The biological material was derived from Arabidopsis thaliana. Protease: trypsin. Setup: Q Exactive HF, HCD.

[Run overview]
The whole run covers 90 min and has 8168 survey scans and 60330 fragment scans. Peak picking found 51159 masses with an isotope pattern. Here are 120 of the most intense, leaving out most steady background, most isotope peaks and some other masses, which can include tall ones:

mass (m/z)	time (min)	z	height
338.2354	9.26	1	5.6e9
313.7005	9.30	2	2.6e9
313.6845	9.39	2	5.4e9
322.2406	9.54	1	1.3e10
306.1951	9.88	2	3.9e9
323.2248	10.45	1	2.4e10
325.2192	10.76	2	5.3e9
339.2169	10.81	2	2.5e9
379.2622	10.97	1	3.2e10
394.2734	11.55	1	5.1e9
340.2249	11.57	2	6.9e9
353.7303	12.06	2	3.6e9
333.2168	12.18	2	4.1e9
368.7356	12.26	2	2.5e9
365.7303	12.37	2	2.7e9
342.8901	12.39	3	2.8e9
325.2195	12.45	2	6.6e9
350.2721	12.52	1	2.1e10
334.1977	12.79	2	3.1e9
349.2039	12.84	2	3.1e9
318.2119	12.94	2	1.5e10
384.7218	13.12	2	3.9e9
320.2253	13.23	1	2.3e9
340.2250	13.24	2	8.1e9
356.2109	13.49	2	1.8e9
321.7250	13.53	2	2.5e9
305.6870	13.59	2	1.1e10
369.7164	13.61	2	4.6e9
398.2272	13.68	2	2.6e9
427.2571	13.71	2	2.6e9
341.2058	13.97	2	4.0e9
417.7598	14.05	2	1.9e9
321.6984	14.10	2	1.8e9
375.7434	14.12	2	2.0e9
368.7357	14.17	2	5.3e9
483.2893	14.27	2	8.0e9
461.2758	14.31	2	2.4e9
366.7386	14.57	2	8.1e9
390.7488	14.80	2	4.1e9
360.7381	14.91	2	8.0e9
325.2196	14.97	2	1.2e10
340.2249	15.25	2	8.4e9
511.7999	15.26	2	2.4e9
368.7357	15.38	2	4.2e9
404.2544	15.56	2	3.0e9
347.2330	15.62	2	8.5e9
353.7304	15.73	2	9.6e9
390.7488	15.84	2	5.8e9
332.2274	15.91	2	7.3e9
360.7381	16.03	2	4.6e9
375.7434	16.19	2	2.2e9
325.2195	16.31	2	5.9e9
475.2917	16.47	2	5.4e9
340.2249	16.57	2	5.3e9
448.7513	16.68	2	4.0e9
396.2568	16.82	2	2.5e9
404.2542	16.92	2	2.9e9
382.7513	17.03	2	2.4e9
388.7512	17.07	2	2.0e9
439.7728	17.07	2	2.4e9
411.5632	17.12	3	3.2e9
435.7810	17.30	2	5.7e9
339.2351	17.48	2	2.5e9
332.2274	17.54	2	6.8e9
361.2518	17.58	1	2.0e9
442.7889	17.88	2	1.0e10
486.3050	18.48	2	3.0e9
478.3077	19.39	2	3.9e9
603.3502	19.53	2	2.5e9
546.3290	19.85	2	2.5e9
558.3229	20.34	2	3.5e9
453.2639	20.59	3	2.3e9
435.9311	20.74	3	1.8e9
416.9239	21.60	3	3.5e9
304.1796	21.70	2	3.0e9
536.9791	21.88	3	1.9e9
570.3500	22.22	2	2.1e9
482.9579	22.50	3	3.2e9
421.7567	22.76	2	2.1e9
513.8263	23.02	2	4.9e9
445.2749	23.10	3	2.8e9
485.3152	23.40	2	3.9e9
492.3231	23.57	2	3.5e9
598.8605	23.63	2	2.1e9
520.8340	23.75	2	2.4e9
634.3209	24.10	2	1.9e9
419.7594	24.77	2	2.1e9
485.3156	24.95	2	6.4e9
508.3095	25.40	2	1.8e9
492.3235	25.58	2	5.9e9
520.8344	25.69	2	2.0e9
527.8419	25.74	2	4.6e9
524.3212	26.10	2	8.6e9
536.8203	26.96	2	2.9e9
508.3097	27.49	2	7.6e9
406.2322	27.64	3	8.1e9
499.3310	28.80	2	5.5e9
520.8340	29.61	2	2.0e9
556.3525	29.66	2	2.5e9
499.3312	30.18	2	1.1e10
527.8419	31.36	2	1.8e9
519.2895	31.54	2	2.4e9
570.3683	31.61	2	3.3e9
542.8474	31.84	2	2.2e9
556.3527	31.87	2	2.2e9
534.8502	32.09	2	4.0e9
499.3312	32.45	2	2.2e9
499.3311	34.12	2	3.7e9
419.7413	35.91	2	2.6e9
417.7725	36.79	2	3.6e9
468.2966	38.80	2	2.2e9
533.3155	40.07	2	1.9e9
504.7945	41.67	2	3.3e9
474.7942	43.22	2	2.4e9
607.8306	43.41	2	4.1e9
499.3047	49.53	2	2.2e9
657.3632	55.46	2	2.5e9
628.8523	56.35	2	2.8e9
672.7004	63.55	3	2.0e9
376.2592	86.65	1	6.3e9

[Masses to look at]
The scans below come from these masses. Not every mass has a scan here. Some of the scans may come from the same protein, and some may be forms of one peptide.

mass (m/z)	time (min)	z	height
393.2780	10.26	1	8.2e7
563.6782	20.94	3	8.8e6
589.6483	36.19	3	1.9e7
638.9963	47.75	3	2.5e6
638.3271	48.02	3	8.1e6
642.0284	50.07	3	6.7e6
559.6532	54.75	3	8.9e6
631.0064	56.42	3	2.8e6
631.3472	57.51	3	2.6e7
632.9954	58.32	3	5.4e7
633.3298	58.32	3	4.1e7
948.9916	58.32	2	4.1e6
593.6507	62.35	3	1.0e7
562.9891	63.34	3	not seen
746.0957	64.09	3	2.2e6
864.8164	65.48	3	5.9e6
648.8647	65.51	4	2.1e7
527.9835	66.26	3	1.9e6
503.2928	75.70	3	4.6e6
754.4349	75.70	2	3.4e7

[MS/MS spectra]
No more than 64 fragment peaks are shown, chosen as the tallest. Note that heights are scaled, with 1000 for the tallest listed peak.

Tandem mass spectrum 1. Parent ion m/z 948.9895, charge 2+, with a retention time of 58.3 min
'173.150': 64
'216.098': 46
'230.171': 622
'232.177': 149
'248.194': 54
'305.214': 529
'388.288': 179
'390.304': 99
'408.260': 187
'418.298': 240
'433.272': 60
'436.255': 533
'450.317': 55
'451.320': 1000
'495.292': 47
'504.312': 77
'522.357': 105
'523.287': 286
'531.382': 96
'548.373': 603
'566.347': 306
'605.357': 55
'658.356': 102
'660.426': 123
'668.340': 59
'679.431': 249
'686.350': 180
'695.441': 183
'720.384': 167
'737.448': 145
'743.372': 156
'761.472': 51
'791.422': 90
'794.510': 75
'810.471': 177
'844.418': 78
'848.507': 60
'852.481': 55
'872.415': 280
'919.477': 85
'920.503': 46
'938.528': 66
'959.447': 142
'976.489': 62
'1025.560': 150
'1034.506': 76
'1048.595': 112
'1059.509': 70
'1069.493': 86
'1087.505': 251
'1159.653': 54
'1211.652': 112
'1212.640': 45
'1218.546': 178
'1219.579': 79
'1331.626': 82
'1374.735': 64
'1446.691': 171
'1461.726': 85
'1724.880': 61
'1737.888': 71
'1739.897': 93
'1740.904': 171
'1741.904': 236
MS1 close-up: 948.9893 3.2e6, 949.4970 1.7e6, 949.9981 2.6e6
Annotated peaks: 451.320 (y1 +K(tmtpro)); 566.347 (y2 +D); 679.431 (y3 +L); 810.471 (y4 +M); 938.528 (y5 +Q); 1025.560 (y6 +S); 1461.726 (y10); 436.255 (b1 +(tmtpro)-M); 523.287 (b2 +S); 686.350 (b3 +Y); 743.372 (b4 +G); 872.415 (b5 +E); 959.447 (b6 +S); 1087.505 (b7 +Q); 1218.546 (b8 +M); 1331.626 (b9 +L); 668.340 (b3-H2O); 1069.493 (b7-H2O); 408.260 (a1); 495.292 (a2); 658.356 (a3); 844.418 (a5); 1059.509 (a7); 216.098 (internal SQ); 305.214 (whole tag)
Interpretation: (tmtpro)-MSYGESQMLDK(tmtpro), high, 99%
From: V-type proton ATPase subunit d1 (VHA-d1, Q9LJI5) (or a close relative)

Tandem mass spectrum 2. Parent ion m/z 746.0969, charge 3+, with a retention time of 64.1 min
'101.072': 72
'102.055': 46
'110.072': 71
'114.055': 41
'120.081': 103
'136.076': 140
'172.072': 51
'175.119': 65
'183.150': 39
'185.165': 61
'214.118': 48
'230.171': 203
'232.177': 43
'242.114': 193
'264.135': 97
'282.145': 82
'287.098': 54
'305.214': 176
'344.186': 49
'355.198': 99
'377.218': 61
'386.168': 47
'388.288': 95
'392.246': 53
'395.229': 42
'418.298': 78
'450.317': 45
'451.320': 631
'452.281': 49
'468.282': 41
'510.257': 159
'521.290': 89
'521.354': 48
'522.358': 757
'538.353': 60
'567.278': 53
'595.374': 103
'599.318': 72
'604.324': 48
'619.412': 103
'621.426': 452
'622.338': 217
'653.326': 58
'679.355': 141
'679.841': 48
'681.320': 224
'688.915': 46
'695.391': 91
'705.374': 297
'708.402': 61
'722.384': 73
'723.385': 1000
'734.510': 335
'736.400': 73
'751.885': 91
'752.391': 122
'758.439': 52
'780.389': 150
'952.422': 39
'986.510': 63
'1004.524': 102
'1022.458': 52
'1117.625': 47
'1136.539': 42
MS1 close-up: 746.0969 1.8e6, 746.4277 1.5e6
Annotated peaks: 451.320 (y1 +K(tmtpro)); 522.358 (y2 +A); 621.426 (y3 +V); 734.510 (y4 +L); 392.246 (b1 +(tmtpro)-S); 521.290 (b2 +E); 622.338 (b3 +T); 723.385 (b4 +T); 1004.524 (b7 +PPS); 604.324 (b3-H2O); 705.374 (b4-H2O); 986.510 (b7-H2O); 695.391 (a4); 172.072 (internal GN); 214.118 (internal NV); 264.135 (internal PPS-H2O); 282.145 (internal PPS); 287.098 (internal DGN); 386.168 (internal DGNV); 395.229 (internal PPSI); 510.257 (internal PPSID); 567.278 (internal PPSIDG); 102.055 (Imm-E); 305.214 (whole tag)
Interpretation: (tmtpro)-SETTPPSIDGNVLVAK(tmtpro), high, 99%
From: 2-hydroxyacyl-CoA lyase (HACL, Q9LF46)

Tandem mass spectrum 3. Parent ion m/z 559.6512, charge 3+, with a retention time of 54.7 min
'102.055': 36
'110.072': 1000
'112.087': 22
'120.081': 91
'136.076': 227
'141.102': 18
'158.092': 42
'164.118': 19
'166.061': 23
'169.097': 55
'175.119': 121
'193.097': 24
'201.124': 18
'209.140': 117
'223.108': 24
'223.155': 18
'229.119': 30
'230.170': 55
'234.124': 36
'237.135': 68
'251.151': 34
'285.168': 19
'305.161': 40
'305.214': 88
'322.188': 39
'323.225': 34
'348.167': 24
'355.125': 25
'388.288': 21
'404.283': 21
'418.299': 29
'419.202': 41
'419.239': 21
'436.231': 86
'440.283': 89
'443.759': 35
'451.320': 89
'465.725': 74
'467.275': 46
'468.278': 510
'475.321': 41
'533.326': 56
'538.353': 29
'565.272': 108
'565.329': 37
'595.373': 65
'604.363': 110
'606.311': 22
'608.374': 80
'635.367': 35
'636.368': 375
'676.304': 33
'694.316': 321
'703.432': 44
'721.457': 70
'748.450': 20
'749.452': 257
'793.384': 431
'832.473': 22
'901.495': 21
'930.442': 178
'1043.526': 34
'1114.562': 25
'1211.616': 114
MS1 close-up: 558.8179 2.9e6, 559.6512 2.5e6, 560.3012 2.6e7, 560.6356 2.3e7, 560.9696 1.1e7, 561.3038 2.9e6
Annotated peaks: 451.320 (y1 +K(tmtpro)); 538.353 (y2 +S); 595.373 (y3 +G); 418.299 (b1 +(tmtpro)-I); 533.326 (b2 +D); 604.363 (b3 +A); 703.432 (b4 +V); 832.473 (b5 +E); 901.495 (b6-H2O); 102.055 (Imm-E); 136.076 (Imm-Y); 305.214 (whole tag)
Interpretation: (tmtpro)-IDAVESYGSK(tmtpro), fairly high, 90%
From: Vacuolar sorting protein 39 (VPS39, Q8L5Y0)
Likely co-fragmented peptide: (tmtpro)-YPALHVEENFR, charge 3, m/z 560.30; its peaks: 175.119 (y1); 322.188 (y2); 436.231 (y3); 565.272 (y4); 565.329 (b2); 636.368 (b3); 694.316 (y5); 749.452 (b4); 793.384 (y6); 930.442 (y7); 1043.526 (y8); 1114.562 (y9); 1211.616 (y10)

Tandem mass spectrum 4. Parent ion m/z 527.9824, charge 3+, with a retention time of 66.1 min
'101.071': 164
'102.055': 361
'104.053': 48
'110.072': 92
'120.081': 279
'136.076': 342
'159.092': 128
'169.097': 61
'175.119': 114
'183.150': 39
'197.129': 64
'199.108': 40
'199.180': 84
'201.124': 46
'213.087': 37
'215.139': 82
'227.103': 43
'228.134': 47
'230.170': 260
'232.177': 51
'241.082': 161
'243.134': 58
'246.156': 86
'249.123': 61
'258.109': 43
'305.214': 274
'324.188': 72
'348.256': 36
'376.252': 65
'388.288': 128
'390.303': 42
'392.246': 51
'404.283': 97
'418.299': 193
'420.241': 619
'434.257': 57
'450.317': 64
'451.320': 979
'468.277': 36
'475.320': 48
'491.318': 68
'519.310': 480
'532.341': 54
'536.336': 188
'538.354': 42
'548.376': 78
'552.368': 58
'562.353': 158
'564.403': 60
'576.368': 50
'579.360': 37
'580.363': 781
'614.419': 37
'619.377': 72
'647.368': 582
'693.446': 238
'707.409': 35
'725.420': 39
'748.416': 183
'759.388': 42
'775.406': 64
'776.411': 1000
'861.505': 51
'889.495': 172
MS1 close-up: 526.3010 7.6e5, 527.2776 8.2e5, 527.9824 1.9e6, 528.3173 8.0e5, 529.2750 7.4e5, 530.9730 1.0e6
Annotated peaks: 451.320 (y1 +K(tmtpro)); 580.363 (y2 +E); 693.446 (y3 +I); 420.241 (b1 +(tmtpro)-D); 519.310 (b2 +V); 647.368 (b3 +Q); 776.411 (b4 +E); 889.495 (b5 +L); 562.353 (y2-H2O); 759.388 (b4-NH3); 392.246 (a1); 491.318 (a2); 619.377 (a3); 748.416 (a4); 861.505 (a5); 215.139 (internal EL-CO); 228.134 (internal VQ); 243.134 (internal EL); 258.109 (internal QE); 101.071 (Imm-Q); 102.055 (Imm-E); 305.214 (whole tag)
Interpretation: (tmtpro)-DVQELIEK(tmtpro), high, 99%
From: V-type proton ATPase subunit d1 (VHA-d1, Q9LJI5) (or a close relative)

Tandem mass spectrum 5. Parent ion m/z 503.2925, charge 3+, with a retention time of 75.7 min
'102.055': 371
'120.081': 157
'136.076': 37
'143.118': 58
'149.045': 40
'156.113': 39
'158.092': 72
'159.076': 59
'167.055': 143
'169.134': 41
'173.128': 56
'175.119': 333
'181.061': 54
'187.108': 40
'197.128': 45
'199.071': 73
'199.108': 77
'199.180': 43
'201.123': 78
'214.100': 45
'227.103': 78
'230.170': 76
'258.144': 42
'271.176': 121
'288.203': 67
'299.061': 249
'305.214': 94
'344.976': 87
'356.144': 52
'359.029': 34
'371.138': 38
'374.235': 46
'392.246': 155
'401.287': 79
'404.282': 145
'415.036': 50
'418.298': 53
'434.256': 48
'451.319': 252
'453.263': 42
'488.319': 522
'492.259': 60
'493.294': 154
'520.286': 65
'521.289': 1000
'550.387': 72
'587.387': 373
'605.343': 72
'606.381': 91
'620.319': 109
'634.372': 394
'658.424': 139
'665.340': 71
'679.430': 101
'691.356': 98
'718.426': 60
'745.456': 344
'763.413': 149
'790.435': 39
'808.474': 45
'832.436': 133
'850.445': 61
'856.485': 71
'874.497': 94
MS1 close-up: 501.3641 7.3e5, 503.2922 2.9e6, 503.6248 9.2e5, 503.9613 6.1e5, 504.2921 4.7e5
Annotated peaks: 175.119 (y1 +R); 288.203 (y2 +L); 401.287 (y3 +L); 488.319 (y4 +S); 587.387 (y5 +V); 658.424 (y6 +A); 745.456 (y7 +S); 874.497 (y8 +E); 392.246 (b1 +(tmtpro)-S); 521.289 (b2 +E); 634.372 (b3 +I); 763.413 (b4 +E); 850.445 (b5 +S); 158.092 (y1-NH3); 271.176 (y2-NH3); 856.485 (y8-H2O); 832.436 (b5-H2O); 493.294 (a2); 606.381 (a3); 159.076 (internal SA); 173.128 (internal SL-CO); 187.108 (internal VS); 201.123 (internal SL); 258.144 (internal SAV); 102.055 (Imm-E); 305.214 (whole tag)
Interpretation: (tmtpro)-SEIESAVSLLR, high, 99%
From: 2-hydroxyacyl-CoA lyase (HACL, Q9LF46)

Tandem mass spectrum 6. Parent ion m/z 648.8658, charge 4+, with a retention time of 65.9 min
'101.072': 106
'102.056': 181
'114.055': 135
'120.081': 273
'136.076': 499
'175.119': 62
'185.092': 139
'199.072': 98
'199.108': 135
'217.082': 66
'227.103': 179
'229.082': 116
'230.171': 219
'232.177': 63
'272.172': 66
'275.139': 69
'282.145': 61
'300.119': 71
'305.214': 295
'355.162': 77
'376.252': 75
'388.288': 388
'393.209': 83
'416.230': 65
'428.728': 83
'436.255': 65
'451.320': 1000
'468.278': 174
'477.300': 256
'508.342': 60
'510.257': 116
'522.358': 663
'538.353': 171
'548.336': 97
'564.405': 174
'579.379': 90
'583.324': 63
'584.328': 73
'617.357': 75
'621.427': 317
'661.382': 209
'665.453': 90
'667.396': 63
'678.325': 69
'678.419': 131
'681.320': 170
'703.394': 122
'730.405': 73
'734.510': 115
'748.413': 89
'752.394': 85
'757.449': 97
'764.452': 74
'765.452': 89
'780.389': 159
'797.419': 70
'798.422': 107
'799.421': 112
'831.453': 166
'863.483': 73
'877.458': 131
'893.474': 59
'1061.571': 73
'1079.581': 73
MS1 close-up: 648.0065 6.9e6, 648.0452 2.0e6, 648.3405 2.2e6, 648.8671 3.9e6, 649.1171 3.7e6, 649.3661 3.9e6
Against scan 2, this peptide measures about 356.17 Da heavier. The peaks in common include scan 2's y1, y2, y3 and y4. Moved by the same mass: that scan's b1 to 748.413 (b4 here), b2 to 877.458 (b5 here).
Annotated peaks: 451.320 (y1 +K(tmtpro)); 522.358 (y2 +A); 621.427 (y3 +V); 734.510 (y4 +L); 757.449 (y12++); 114.055 (b1 +(ac)-A); 229.082 (b2 +D); 661.382 (b3 +K(tmtpro)); 748.413 (b4 +S); 877.458 (b5 +E); 730.405 (b4-H2O); 282.145 (internal PPS); 510.257 (internal PPSID); 102.056 (Imm-E); 305.214 (whole tag)
Interpretation: (ac)-ADK(tmtpro)SETTPPSIDGNVLVAK(tmtpro), high, 99%
From: 2-hydroxyacyl-CoA lyase (HACL, Q9LF46)

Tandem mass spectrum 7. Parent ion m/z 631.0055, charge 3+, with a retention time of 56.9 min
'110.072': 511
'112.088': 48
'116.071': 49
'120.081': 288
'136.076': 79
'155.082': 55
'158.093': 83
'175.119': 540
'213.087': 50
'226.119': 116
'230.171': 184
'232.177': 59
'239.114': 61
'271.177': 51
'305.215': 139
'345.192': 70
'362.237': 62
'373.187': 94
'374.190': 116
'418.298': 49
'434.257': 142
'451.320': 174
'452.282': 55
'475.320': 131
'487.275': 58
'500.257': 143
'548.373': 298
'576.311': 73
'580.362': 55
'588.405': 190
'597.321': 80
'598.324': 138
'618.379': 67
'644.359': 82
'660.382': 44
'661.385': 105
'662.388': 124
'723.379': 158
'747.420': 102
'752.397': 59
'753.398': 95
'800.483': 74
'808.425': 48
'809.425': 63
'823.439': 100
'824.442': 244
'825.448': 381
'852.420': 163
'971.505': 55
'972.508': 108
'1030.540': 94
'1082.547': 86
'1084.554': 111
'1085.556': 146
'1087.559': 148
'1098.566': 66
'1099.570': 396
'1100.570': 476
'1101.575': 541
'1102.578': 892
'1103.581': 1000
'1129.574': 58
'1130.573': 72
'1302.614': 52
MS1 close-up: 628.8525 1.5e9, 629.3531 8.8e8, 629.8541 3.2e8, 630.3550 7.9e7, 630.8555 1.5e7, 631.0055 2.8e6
Annotated peaks: 175.119 (y1 +R); 576.311 (y6); 723.379 (y7 +F); 852.420 (y8 +E); 1302.614 (y12); 362.237 (b1 +(tmtpro)-G); 475.320 (b2 +L); 588.405 (b3 +L); 800.483 (b5 +PD); 158.093 (y1-NH3); 110.072 (Imm-H); 112.088 (Imm-R-NH3); 120.081 (Imm-F); 305.215 (whole tag)
Interpretation: (tmtpro)-GLLPDTHEFSATAAR isolated at M+1, high, 99%
From: 2-hydroxyacyl-CoA lyase (HACL, Q9LF46)

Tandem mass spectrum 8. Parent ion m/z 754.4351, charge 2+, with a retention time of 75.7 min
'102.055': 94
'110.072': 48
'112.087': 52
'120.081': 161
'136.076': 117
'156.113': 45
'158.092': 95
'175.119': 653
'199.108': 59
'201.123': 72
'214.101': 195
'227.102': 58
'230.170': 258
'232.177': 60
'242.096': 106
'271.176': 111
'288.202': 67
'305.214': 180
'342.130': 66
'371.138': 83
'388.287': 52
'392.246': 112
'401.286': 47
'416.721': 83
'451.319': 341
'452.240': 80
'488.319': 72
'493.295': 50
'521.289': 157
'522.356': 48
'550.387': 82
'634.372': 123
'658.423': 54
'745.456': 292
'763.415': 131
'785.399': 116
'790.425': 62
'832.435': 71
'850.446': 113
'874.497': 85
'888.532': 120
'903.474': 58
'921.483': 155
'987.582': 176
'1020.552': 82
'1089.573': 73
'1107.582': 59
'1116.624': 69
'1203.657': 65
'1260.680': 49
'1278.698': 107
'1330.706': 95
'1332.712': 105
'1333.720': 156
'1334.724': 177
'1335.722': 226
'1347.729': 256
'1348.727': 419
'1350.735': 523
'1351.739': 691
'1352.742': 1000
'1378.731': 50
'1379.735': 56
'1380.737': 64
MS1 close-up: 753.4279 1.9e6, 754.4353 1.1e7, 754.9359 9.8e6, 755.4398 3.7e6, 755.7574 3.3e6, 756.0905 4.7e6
The same neutral mass as scan 5, in a different charge state and at about the same time. The peaks in common include that scan's b5, y1, y2, y3, y4, y6, y7 and y8.
Annotated peaks: 175.119 (y1 +R); 288.202 (y2 +L); 401.286 (y3 +L); 488.319 (y4 +S); 658.423 (y6 +AV); 745.456 (y7 +S); 874.497 (y8 +E); 987.582 (y9 +I); 1116.624 (y10 +E); 392.246 (b1 +(tmtpro)-S); 521.289 (b2 +E); 634.372 (b3 +I); 763.415 (b4 +E); 850.446 (b5 +S); 921.483 (b6 +A); 1020.552 (b7 +V); 1107.582 (b8 +S); 158.092 (y1-NH3); 271.176 (y2-NH3); 832.435 (b5-H2O); 903.474 (b6-H2O); 1089.573 (b8-H2O); 493.295 (a2); 102.055 (Imm-E); 112.087 (Imm-R-NH3); 305.214 (whole tag)
Interpretation: (tmtpro)-SEIESAVSLLR, high, 99%
From: 2-hydroxyacyl-CoA lyase (HACL, Q9LF46)

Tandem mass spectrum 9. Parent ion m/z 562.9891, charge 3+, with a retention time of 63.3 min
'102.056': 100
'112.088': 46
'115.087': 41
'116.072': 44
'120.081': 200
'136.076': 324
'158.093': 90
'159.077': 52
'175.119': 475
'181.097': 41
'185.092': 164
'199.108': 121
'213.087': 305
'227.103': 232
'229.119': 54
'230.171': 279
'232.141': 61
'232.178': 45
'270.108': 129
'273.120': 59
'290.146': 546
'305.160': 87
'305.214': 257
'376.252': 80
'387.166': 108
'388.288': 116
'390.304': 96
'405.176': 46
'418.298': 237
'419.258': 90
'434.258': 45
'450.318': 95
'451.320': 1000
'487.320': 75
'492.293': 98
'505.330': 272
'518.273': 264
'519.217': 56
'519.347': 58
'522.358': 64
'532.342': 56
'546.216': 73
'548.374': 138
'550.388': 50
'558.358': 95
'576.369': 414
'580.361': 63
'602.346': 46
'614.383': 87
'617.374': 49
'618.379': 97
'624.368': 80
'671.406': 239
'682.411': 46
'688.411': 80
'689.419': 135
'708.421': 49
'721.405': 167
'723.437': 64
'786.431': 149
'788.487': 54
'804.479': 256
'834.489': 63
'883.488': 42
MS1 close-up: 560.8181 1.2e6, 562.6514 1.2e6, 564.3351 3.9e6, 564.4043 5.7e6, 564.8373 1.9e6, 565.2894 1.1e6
Annotated peaks: 451.320 (y1 +K(tmtpro)); 614.383 (y2 +Y); 671.406 (y3 +G); 786.431 (y4 +D); 883.488 (y5 +P); 418.298 (b1 +(tmtpro)-L); 505.330 (b2 +S); 576.369 (b3 +A); 804.479 (b5 +ID); 487.320 (b2-H2O); 558.358 (b3-H2O); 390.304 (a1); 548.374 (a3); 270.108 (internal PDG); 136.076 (Imm-Y); 305.214 (whole tag)
Interpretation: (tmtpro)-LSAIDPDGYK(tmtpro), high, 99%
From: hypothetical protein (AXX17_At3g07450, A0A384LA38)

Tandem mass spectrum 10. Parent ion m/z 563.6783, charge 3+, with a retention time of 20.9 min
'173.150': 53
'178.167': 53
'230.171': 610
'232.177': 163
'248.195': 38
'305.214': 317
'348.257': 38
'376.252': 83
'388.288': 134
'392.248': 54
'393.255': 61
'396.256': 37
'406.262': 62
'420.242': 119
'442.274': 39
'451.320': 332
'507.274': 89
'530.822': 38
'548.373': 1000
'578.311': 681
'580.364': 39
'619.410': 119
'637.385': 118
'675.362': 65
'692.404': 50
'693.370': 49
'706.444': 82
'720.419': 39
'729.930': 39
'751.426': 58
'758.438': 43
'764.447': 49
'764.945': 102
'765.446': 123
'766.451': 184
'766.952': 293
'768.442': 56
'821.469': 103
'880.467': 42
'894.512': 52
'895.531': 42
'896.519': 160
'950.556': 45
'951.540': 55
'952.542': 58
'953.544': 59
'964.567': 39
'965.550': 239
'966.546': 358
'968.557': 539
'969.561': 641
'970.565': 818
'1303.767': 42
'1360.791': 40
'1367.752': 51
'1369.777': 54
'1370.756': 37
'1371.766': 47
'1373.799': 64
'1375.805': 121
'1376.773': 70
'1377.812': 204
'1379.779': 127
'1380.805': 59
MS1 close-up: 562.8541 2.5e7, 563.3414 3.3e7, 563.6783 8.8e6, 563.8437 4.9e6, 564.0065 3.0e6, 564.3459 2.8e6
Annotated peaks: 451.320 (y1 +K(tmtpro)); 580.364 (y2 +E); 637.385 (y3 +G); 751.426 (y4 +N); 880.467 (y5 +E); 376.252 (b1 +(tmtpro)-A); 348.257 (a1); 305.214 (whole tag)
Interpretation: (tmtpro)-AK(tmtpro)ENGEK(tmtpro) isolated at M+1, fairly high, 90%
From: 2-hydroxyacyl-CoA lyase (HACL, Q9LF46)

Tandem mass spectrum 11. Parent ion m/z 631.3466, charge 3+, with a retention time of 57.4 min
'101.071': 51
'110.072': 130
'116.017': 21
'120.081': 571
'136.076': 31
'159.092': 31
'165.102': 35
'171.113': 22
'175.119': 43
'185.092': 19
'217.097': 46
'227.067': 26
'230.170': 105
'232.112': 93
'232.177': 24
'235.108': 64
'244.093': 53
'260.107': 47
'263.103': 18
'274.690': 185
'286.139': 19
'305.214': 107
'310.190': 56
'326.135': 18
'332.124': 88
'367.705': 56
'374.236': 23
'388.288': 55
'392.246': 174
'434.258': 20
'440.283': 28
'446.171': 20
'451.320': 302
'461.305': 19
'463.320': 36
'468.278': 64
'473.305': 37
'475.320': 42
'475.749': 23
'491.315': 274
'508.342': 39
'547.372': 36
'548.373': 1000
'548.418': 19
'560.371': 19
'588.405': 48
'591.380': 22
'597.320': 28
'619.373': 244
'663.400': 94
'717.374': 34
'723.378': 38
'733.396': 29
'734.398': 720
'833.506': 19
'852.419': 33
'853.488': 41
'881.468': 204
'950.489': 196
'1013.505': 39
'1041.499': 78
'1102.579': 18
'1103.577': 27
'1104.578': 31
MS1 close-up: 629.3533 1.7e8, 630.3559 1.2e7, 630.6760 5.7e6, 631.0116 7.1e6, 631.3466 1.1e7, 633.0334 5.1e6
Annotated peaks: 175.119 (y1 +R); 723.378 (y7); 852.419 (y8 +E); 475.320 (b2 +(tmtpro)-GL); 588.405 (b3 +L); 110.072 (Imm-H); 120.081 (Imm-F); 305.214 (whole tag)
Interpretation: (tmtpro)-GLLPDTHEFSATAAR isolated at M+2, very low, 30%; alternatively (tmtpro)-SVAGGFMSPNMGK(tmtpro) isolated at M+1, very low, 10%
From: 2-hydroxyacyl-CoA lyase (HACL, Q9LF46), if the peptide is right

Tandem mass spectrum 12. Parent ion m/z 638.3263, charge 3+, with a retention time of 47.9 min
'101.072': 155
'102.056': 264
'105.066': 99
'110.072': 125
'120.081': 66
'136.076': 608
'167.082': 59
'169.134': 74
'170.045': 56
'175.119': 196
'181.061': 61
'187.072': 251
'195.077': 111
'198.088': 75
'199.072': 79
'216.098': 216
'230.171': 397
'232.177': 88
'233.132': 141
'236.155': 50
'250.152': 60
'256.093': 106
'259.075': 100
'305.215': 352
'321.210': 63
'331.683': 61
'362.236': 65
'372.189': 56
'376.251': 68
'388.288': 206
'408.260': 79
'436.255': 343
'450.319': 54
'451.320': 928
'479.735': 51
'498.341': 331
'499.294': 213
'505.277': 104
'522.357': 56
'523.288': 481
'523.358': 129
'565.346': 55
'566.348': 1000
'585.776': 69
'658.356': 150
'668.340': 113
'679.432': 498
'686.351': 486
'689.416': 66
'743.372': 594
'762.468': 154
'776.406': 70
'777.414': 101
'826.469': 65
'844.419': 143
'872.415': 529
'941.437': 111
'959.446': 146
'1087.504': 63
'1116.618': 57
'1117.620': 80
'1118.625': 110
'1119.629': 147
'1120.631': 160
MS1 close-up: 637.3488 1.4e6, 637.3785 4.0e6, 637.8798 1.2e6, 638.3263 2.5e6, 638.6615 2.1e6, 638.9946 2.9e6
Relative to scan 1, the neutral mass is about 15.99 Da heavier. The peaks in common include that scan's b3, b4, b5, b6, b7, y1, y2 and y3. Moved by the same mass: that scan's y4 to 826.469.
Annotated peaks: 451.320 (y1 +K(tmtpro)); 566.348 (y2 +D); 679.432 (y3 +L); 826.469 (y4 +M(ox)); 436.255 (b1 +(tmtpro)-M); 523.288 (b2 +S); 686.351 (b3 +Y); 743.372 (b4 +G); 872.415 (b5 +E); 959.446 (b6 +S); 1087.504 (b7 +Q); 762.468 (y4-CH4SO); 505.277 (b2-H2O); 668.340 (b3-H2O); 941.437 (b6-H2O); 408.260 (a1); 658.356 (a3); 844.419 (a5); 187.072 (internal GE); 198.088 (internal SQ-H2O); 216.098 (internal SQ); 101.072 (Imm-Q); 102.056 (Imm-E); 136.076 (Imm-Y); 305.215 (whole tag)
Interpretation: (tmtpro)-MSYGESQM(ox)LDK(tmtpro), high, 99%
From: V-type proton ATPase subunit d1 (VHA-d1, Q9LJI5) (or a close relative)

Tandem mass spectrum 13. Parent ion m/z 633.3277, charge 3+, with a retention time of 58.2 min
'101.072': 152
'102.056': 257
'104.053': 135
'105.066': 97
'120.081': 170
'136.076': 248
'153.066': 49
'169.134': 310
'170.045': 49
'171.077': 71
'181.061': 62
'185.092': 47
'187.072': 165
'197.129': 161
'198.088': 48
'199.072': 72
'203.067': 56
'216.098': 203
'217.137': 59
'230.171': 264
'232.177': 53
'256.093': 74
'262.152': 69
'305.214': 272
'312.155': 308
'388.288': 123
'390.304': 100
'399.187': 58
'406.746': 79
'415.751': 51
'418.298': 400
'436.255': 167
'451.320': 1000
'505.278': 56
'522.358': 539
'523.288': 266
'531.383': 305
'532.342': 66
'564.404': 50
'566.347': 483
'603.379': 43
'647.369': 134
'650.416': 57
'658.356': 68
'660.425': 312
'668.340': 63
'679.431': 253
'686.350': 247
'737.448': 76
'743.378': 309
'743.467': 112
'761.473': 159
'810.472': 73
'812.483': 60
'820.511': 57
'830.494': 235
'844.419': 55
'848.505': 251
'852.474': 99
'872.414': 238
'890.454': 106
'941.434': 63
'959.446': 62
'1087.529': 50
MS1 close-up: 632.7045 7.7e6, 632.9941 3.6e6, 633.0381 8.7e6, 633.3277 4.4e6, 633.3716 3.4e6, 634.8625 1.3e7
Annotated peaks: 451.320 (y1 +K(tmtpro)); 566.347 (y2 +D); 679.431 (y3 +L); 810.472 (y4 +M); 436.255 (b1 +(tmtpro)-M); 523.288 (b2 +S); 686.350 (b3 +Y); 743.378 (b4 +G); 872.414 (b5 +E); 959.446 (b6 +S); 505.278 (b2-H2O); 668.340 (b3-H2O); 941.434 (b6-H2O); 658.356 (a3); 844.419 (a5); 101.072 (Imm-Q); 102.056 (Imm-E); 104.053 (Imm-M); 136.076 (Imm-Y); 305.214 (whole tag)
Interpretation: (tmtpro)-MSYGESQMLDK(tmtpro) isolated at M+1, high, 98%
From: V-type proton ATPase subunit d1 (VHA-d1, Q9LJI5) (or a close relative)

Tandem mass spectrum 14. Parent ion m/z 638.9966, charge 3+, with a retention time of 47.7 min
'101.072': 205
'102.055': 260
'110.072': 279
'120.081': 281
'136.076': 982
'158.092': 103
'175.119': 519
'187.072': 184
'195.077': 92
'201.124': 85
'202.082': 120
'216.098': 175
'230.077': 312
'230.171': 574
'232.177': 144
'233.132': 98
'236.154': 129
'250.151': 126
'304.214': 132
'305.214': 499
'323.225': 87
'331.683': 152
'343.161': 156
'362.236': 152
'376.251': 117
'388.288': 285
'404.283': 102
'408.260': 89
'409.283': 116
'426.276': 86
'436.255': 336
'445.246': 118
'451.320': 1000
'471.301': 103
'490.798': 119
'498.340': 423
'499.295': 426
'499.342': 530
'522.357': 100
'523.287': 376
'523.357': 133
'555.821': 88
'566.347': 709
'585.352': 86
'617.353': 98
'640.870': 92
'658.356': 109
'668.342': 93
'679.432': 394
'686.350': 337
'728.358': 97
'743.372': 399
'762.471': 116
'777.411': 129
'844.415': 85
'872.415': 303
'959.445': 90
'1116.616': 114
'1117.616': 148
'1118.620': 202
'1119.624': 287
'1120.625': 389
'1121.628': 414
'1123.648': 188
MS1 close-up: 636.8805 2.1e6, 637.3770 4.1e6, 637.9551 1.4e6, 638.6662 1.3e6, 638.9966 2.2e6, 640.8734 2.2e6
Annotated peaks: 451.320 (y1 +K(tmtpro)); 566.347 (y2 +D); 679.432 (y3 +L); 436.255 (b1 +(tmtpro)-M); 523.287 (b2 +S); 686.350 (b3 +Y); 743.372 (b4 +G); 872.415 (b5 +E); 959.445 (b6 +S); 762.471 (y4-CH4SO); 668.342 (b3-H2O); 408.260 (a1); 658.356 (a3); 844.415 (a5); 101.072 (Imm-Q); 102.055 (Imm-E); 136.076 (Imm-Y); 305.214 (whole tag)
Interpretation: (tmtpro)-MSYGESQM(ox)LDK(tmtpro) isolated at M+2, high, 99%
From: V-type proton ATPase subunit d1 (VHA-d1, Q9LJI5) (or a close relative)

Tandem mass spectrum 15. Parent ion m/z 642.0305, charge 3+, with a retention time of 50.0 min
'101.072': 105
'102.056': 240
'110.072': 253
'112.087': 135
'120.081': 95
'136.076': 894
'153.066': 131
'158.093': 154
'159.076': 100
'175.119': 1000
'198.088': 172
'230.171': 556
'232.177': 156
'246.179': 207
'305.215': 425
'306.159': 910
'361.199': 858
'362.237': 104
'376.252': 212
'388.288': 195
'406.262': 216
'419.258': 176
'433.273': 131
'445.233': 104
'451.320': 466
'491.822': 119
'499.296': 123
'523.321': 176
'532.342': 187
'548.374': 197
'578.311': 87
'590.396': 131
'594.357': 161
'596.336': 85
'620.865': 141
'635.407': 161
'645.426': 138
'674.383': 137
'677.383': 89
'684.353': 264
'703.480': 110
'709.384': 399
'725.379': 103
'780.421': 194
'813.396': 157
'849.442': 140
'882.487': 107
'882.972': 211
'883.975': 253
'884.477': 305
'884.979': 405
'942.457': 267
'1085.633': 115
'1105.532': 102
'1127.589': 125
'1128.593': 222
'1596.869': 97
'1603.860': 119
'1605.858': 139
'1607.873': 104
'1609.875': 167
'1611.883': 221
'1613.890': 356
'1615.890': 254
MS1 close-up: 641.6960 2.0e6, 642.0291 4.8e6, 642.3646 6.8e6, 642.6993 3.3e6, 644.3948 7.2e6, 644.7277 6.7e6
Annotated peaks: 175.119 (y1 +R); 491.822 (y5++); 620.865 (y7++ +EE); 406.262 (b1 +(tmtpro)-T); 684.353 (b3 +YD); 813.396 (b4 +E); 158.093 (y1-NH3); 590.396 (y2-NH3); 703.480 (y3-NH3); 102.056 (Imm-E); 112.087 (Imm-R-NH3); 136.076 (Imm-Y); 305.215 (whole tag)
Interpretation: (tmtpro)-TYDEEYVLK(tmtpro)R, high, 98%
From: hypothetical protein (AXX17_At3g07450, A0A384LA38)

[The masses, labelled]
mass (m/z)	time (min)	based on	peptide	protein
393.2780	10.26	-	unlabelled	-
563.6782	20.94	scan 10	(tmtpro)-AK(tmtpro)ENGEK(tmtpro) isolated at M+1	HACL
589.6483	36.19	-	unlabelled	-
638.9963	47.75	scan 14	(tmtpro)-MSYGESQM(ox)LDK(tmtpro) isolated at M+2	VHA-d1 (or a close relative)
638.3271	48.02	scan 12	(tmtpro)-MSYGESQM(ox)LDK(tmtpro)	VHA-d1 (or a close relative)
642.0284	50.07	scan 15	(tmtpro)-TYDEEYVLK(tmtpro)R	hypothetical protein (A0A384LA38)
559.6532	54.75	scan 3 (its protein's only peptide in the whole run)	(tmtpro)-IDAVESYGSK(tmtpro)	VPS39 (rests on one peptide)
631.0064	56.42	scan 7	(tmtpro)-GLLPDTHEFSATAAR isolated at M+1	HACL
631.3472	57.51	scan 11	(tmtpro)-GLLPDTHEFSATAAR isolated at M+2 (only a guess)	HACL, if the peptide is right
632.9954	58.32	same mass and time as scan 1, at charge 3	(tmtpro)-MSYGESQMLDK(tmtpro)	VHA-d1 (or a close relative)
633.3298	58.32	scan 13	(tmtpro)-MSYGESQMLDK(tmtpro) isolated at M+1	VHA-d1 (or a close relative)
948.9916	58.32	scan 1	(tmtpro)-MSYGESQMLDK(tmtpro)	VHA-d1 (or a close relative)
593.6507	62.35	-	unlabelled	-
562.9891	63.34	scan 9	(tmtpro)-LSAIDPDGYK(tmtpro)	hypothetical protein (A0A384LA38)
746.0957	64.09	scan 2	(tmtpro)-SETTPPSIDGNVLVAK(tmtpro)	HACL
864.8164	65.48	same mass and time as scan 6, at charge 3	(ac)-ADK(tmtpro)SETTPPSIDGNVLVAK(tmtpro)	HACL
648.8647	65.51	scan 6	(ac)-ADK(tmtpro)SETTPPSIDGNVLVAK(tmtpro)	HACL
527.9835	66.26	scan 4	(tmtpro)-DVQELIEK(tmtpro)	VHA-d1 (or a close relative)
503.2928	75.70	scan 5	(tmtpro)-SEIESAVSLLR	HACL
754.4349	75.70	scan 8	(tmtpro)-SEIESAVSLLR	HACL

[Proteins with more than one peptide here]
- Scans 1, 4, 12, 13 and 14: 2 peptides of V-type proton ATPase subunit d1 (VHA-d1, Q9LJI5). These scans cover residues 121-128 and 281-291 of its 351 residues. Each could also come from a close relative.
- Scans 2, 5, 6, 7, 8 and 10: 5 peptides of 2-hydroxyacyl-CoA lyase (HACL, Q9LF46). These scans cover residues 2-20, 204-214, 255-269 and 359-365 of its 572 residues. Scan 11 may belong here too.
- Scans 9 and 15: 2 peptides of hypothetical protein (AXX17_At3g07450, A0A384LA38). These scans cover residues 48-57 and 111-120 of its 159 residues.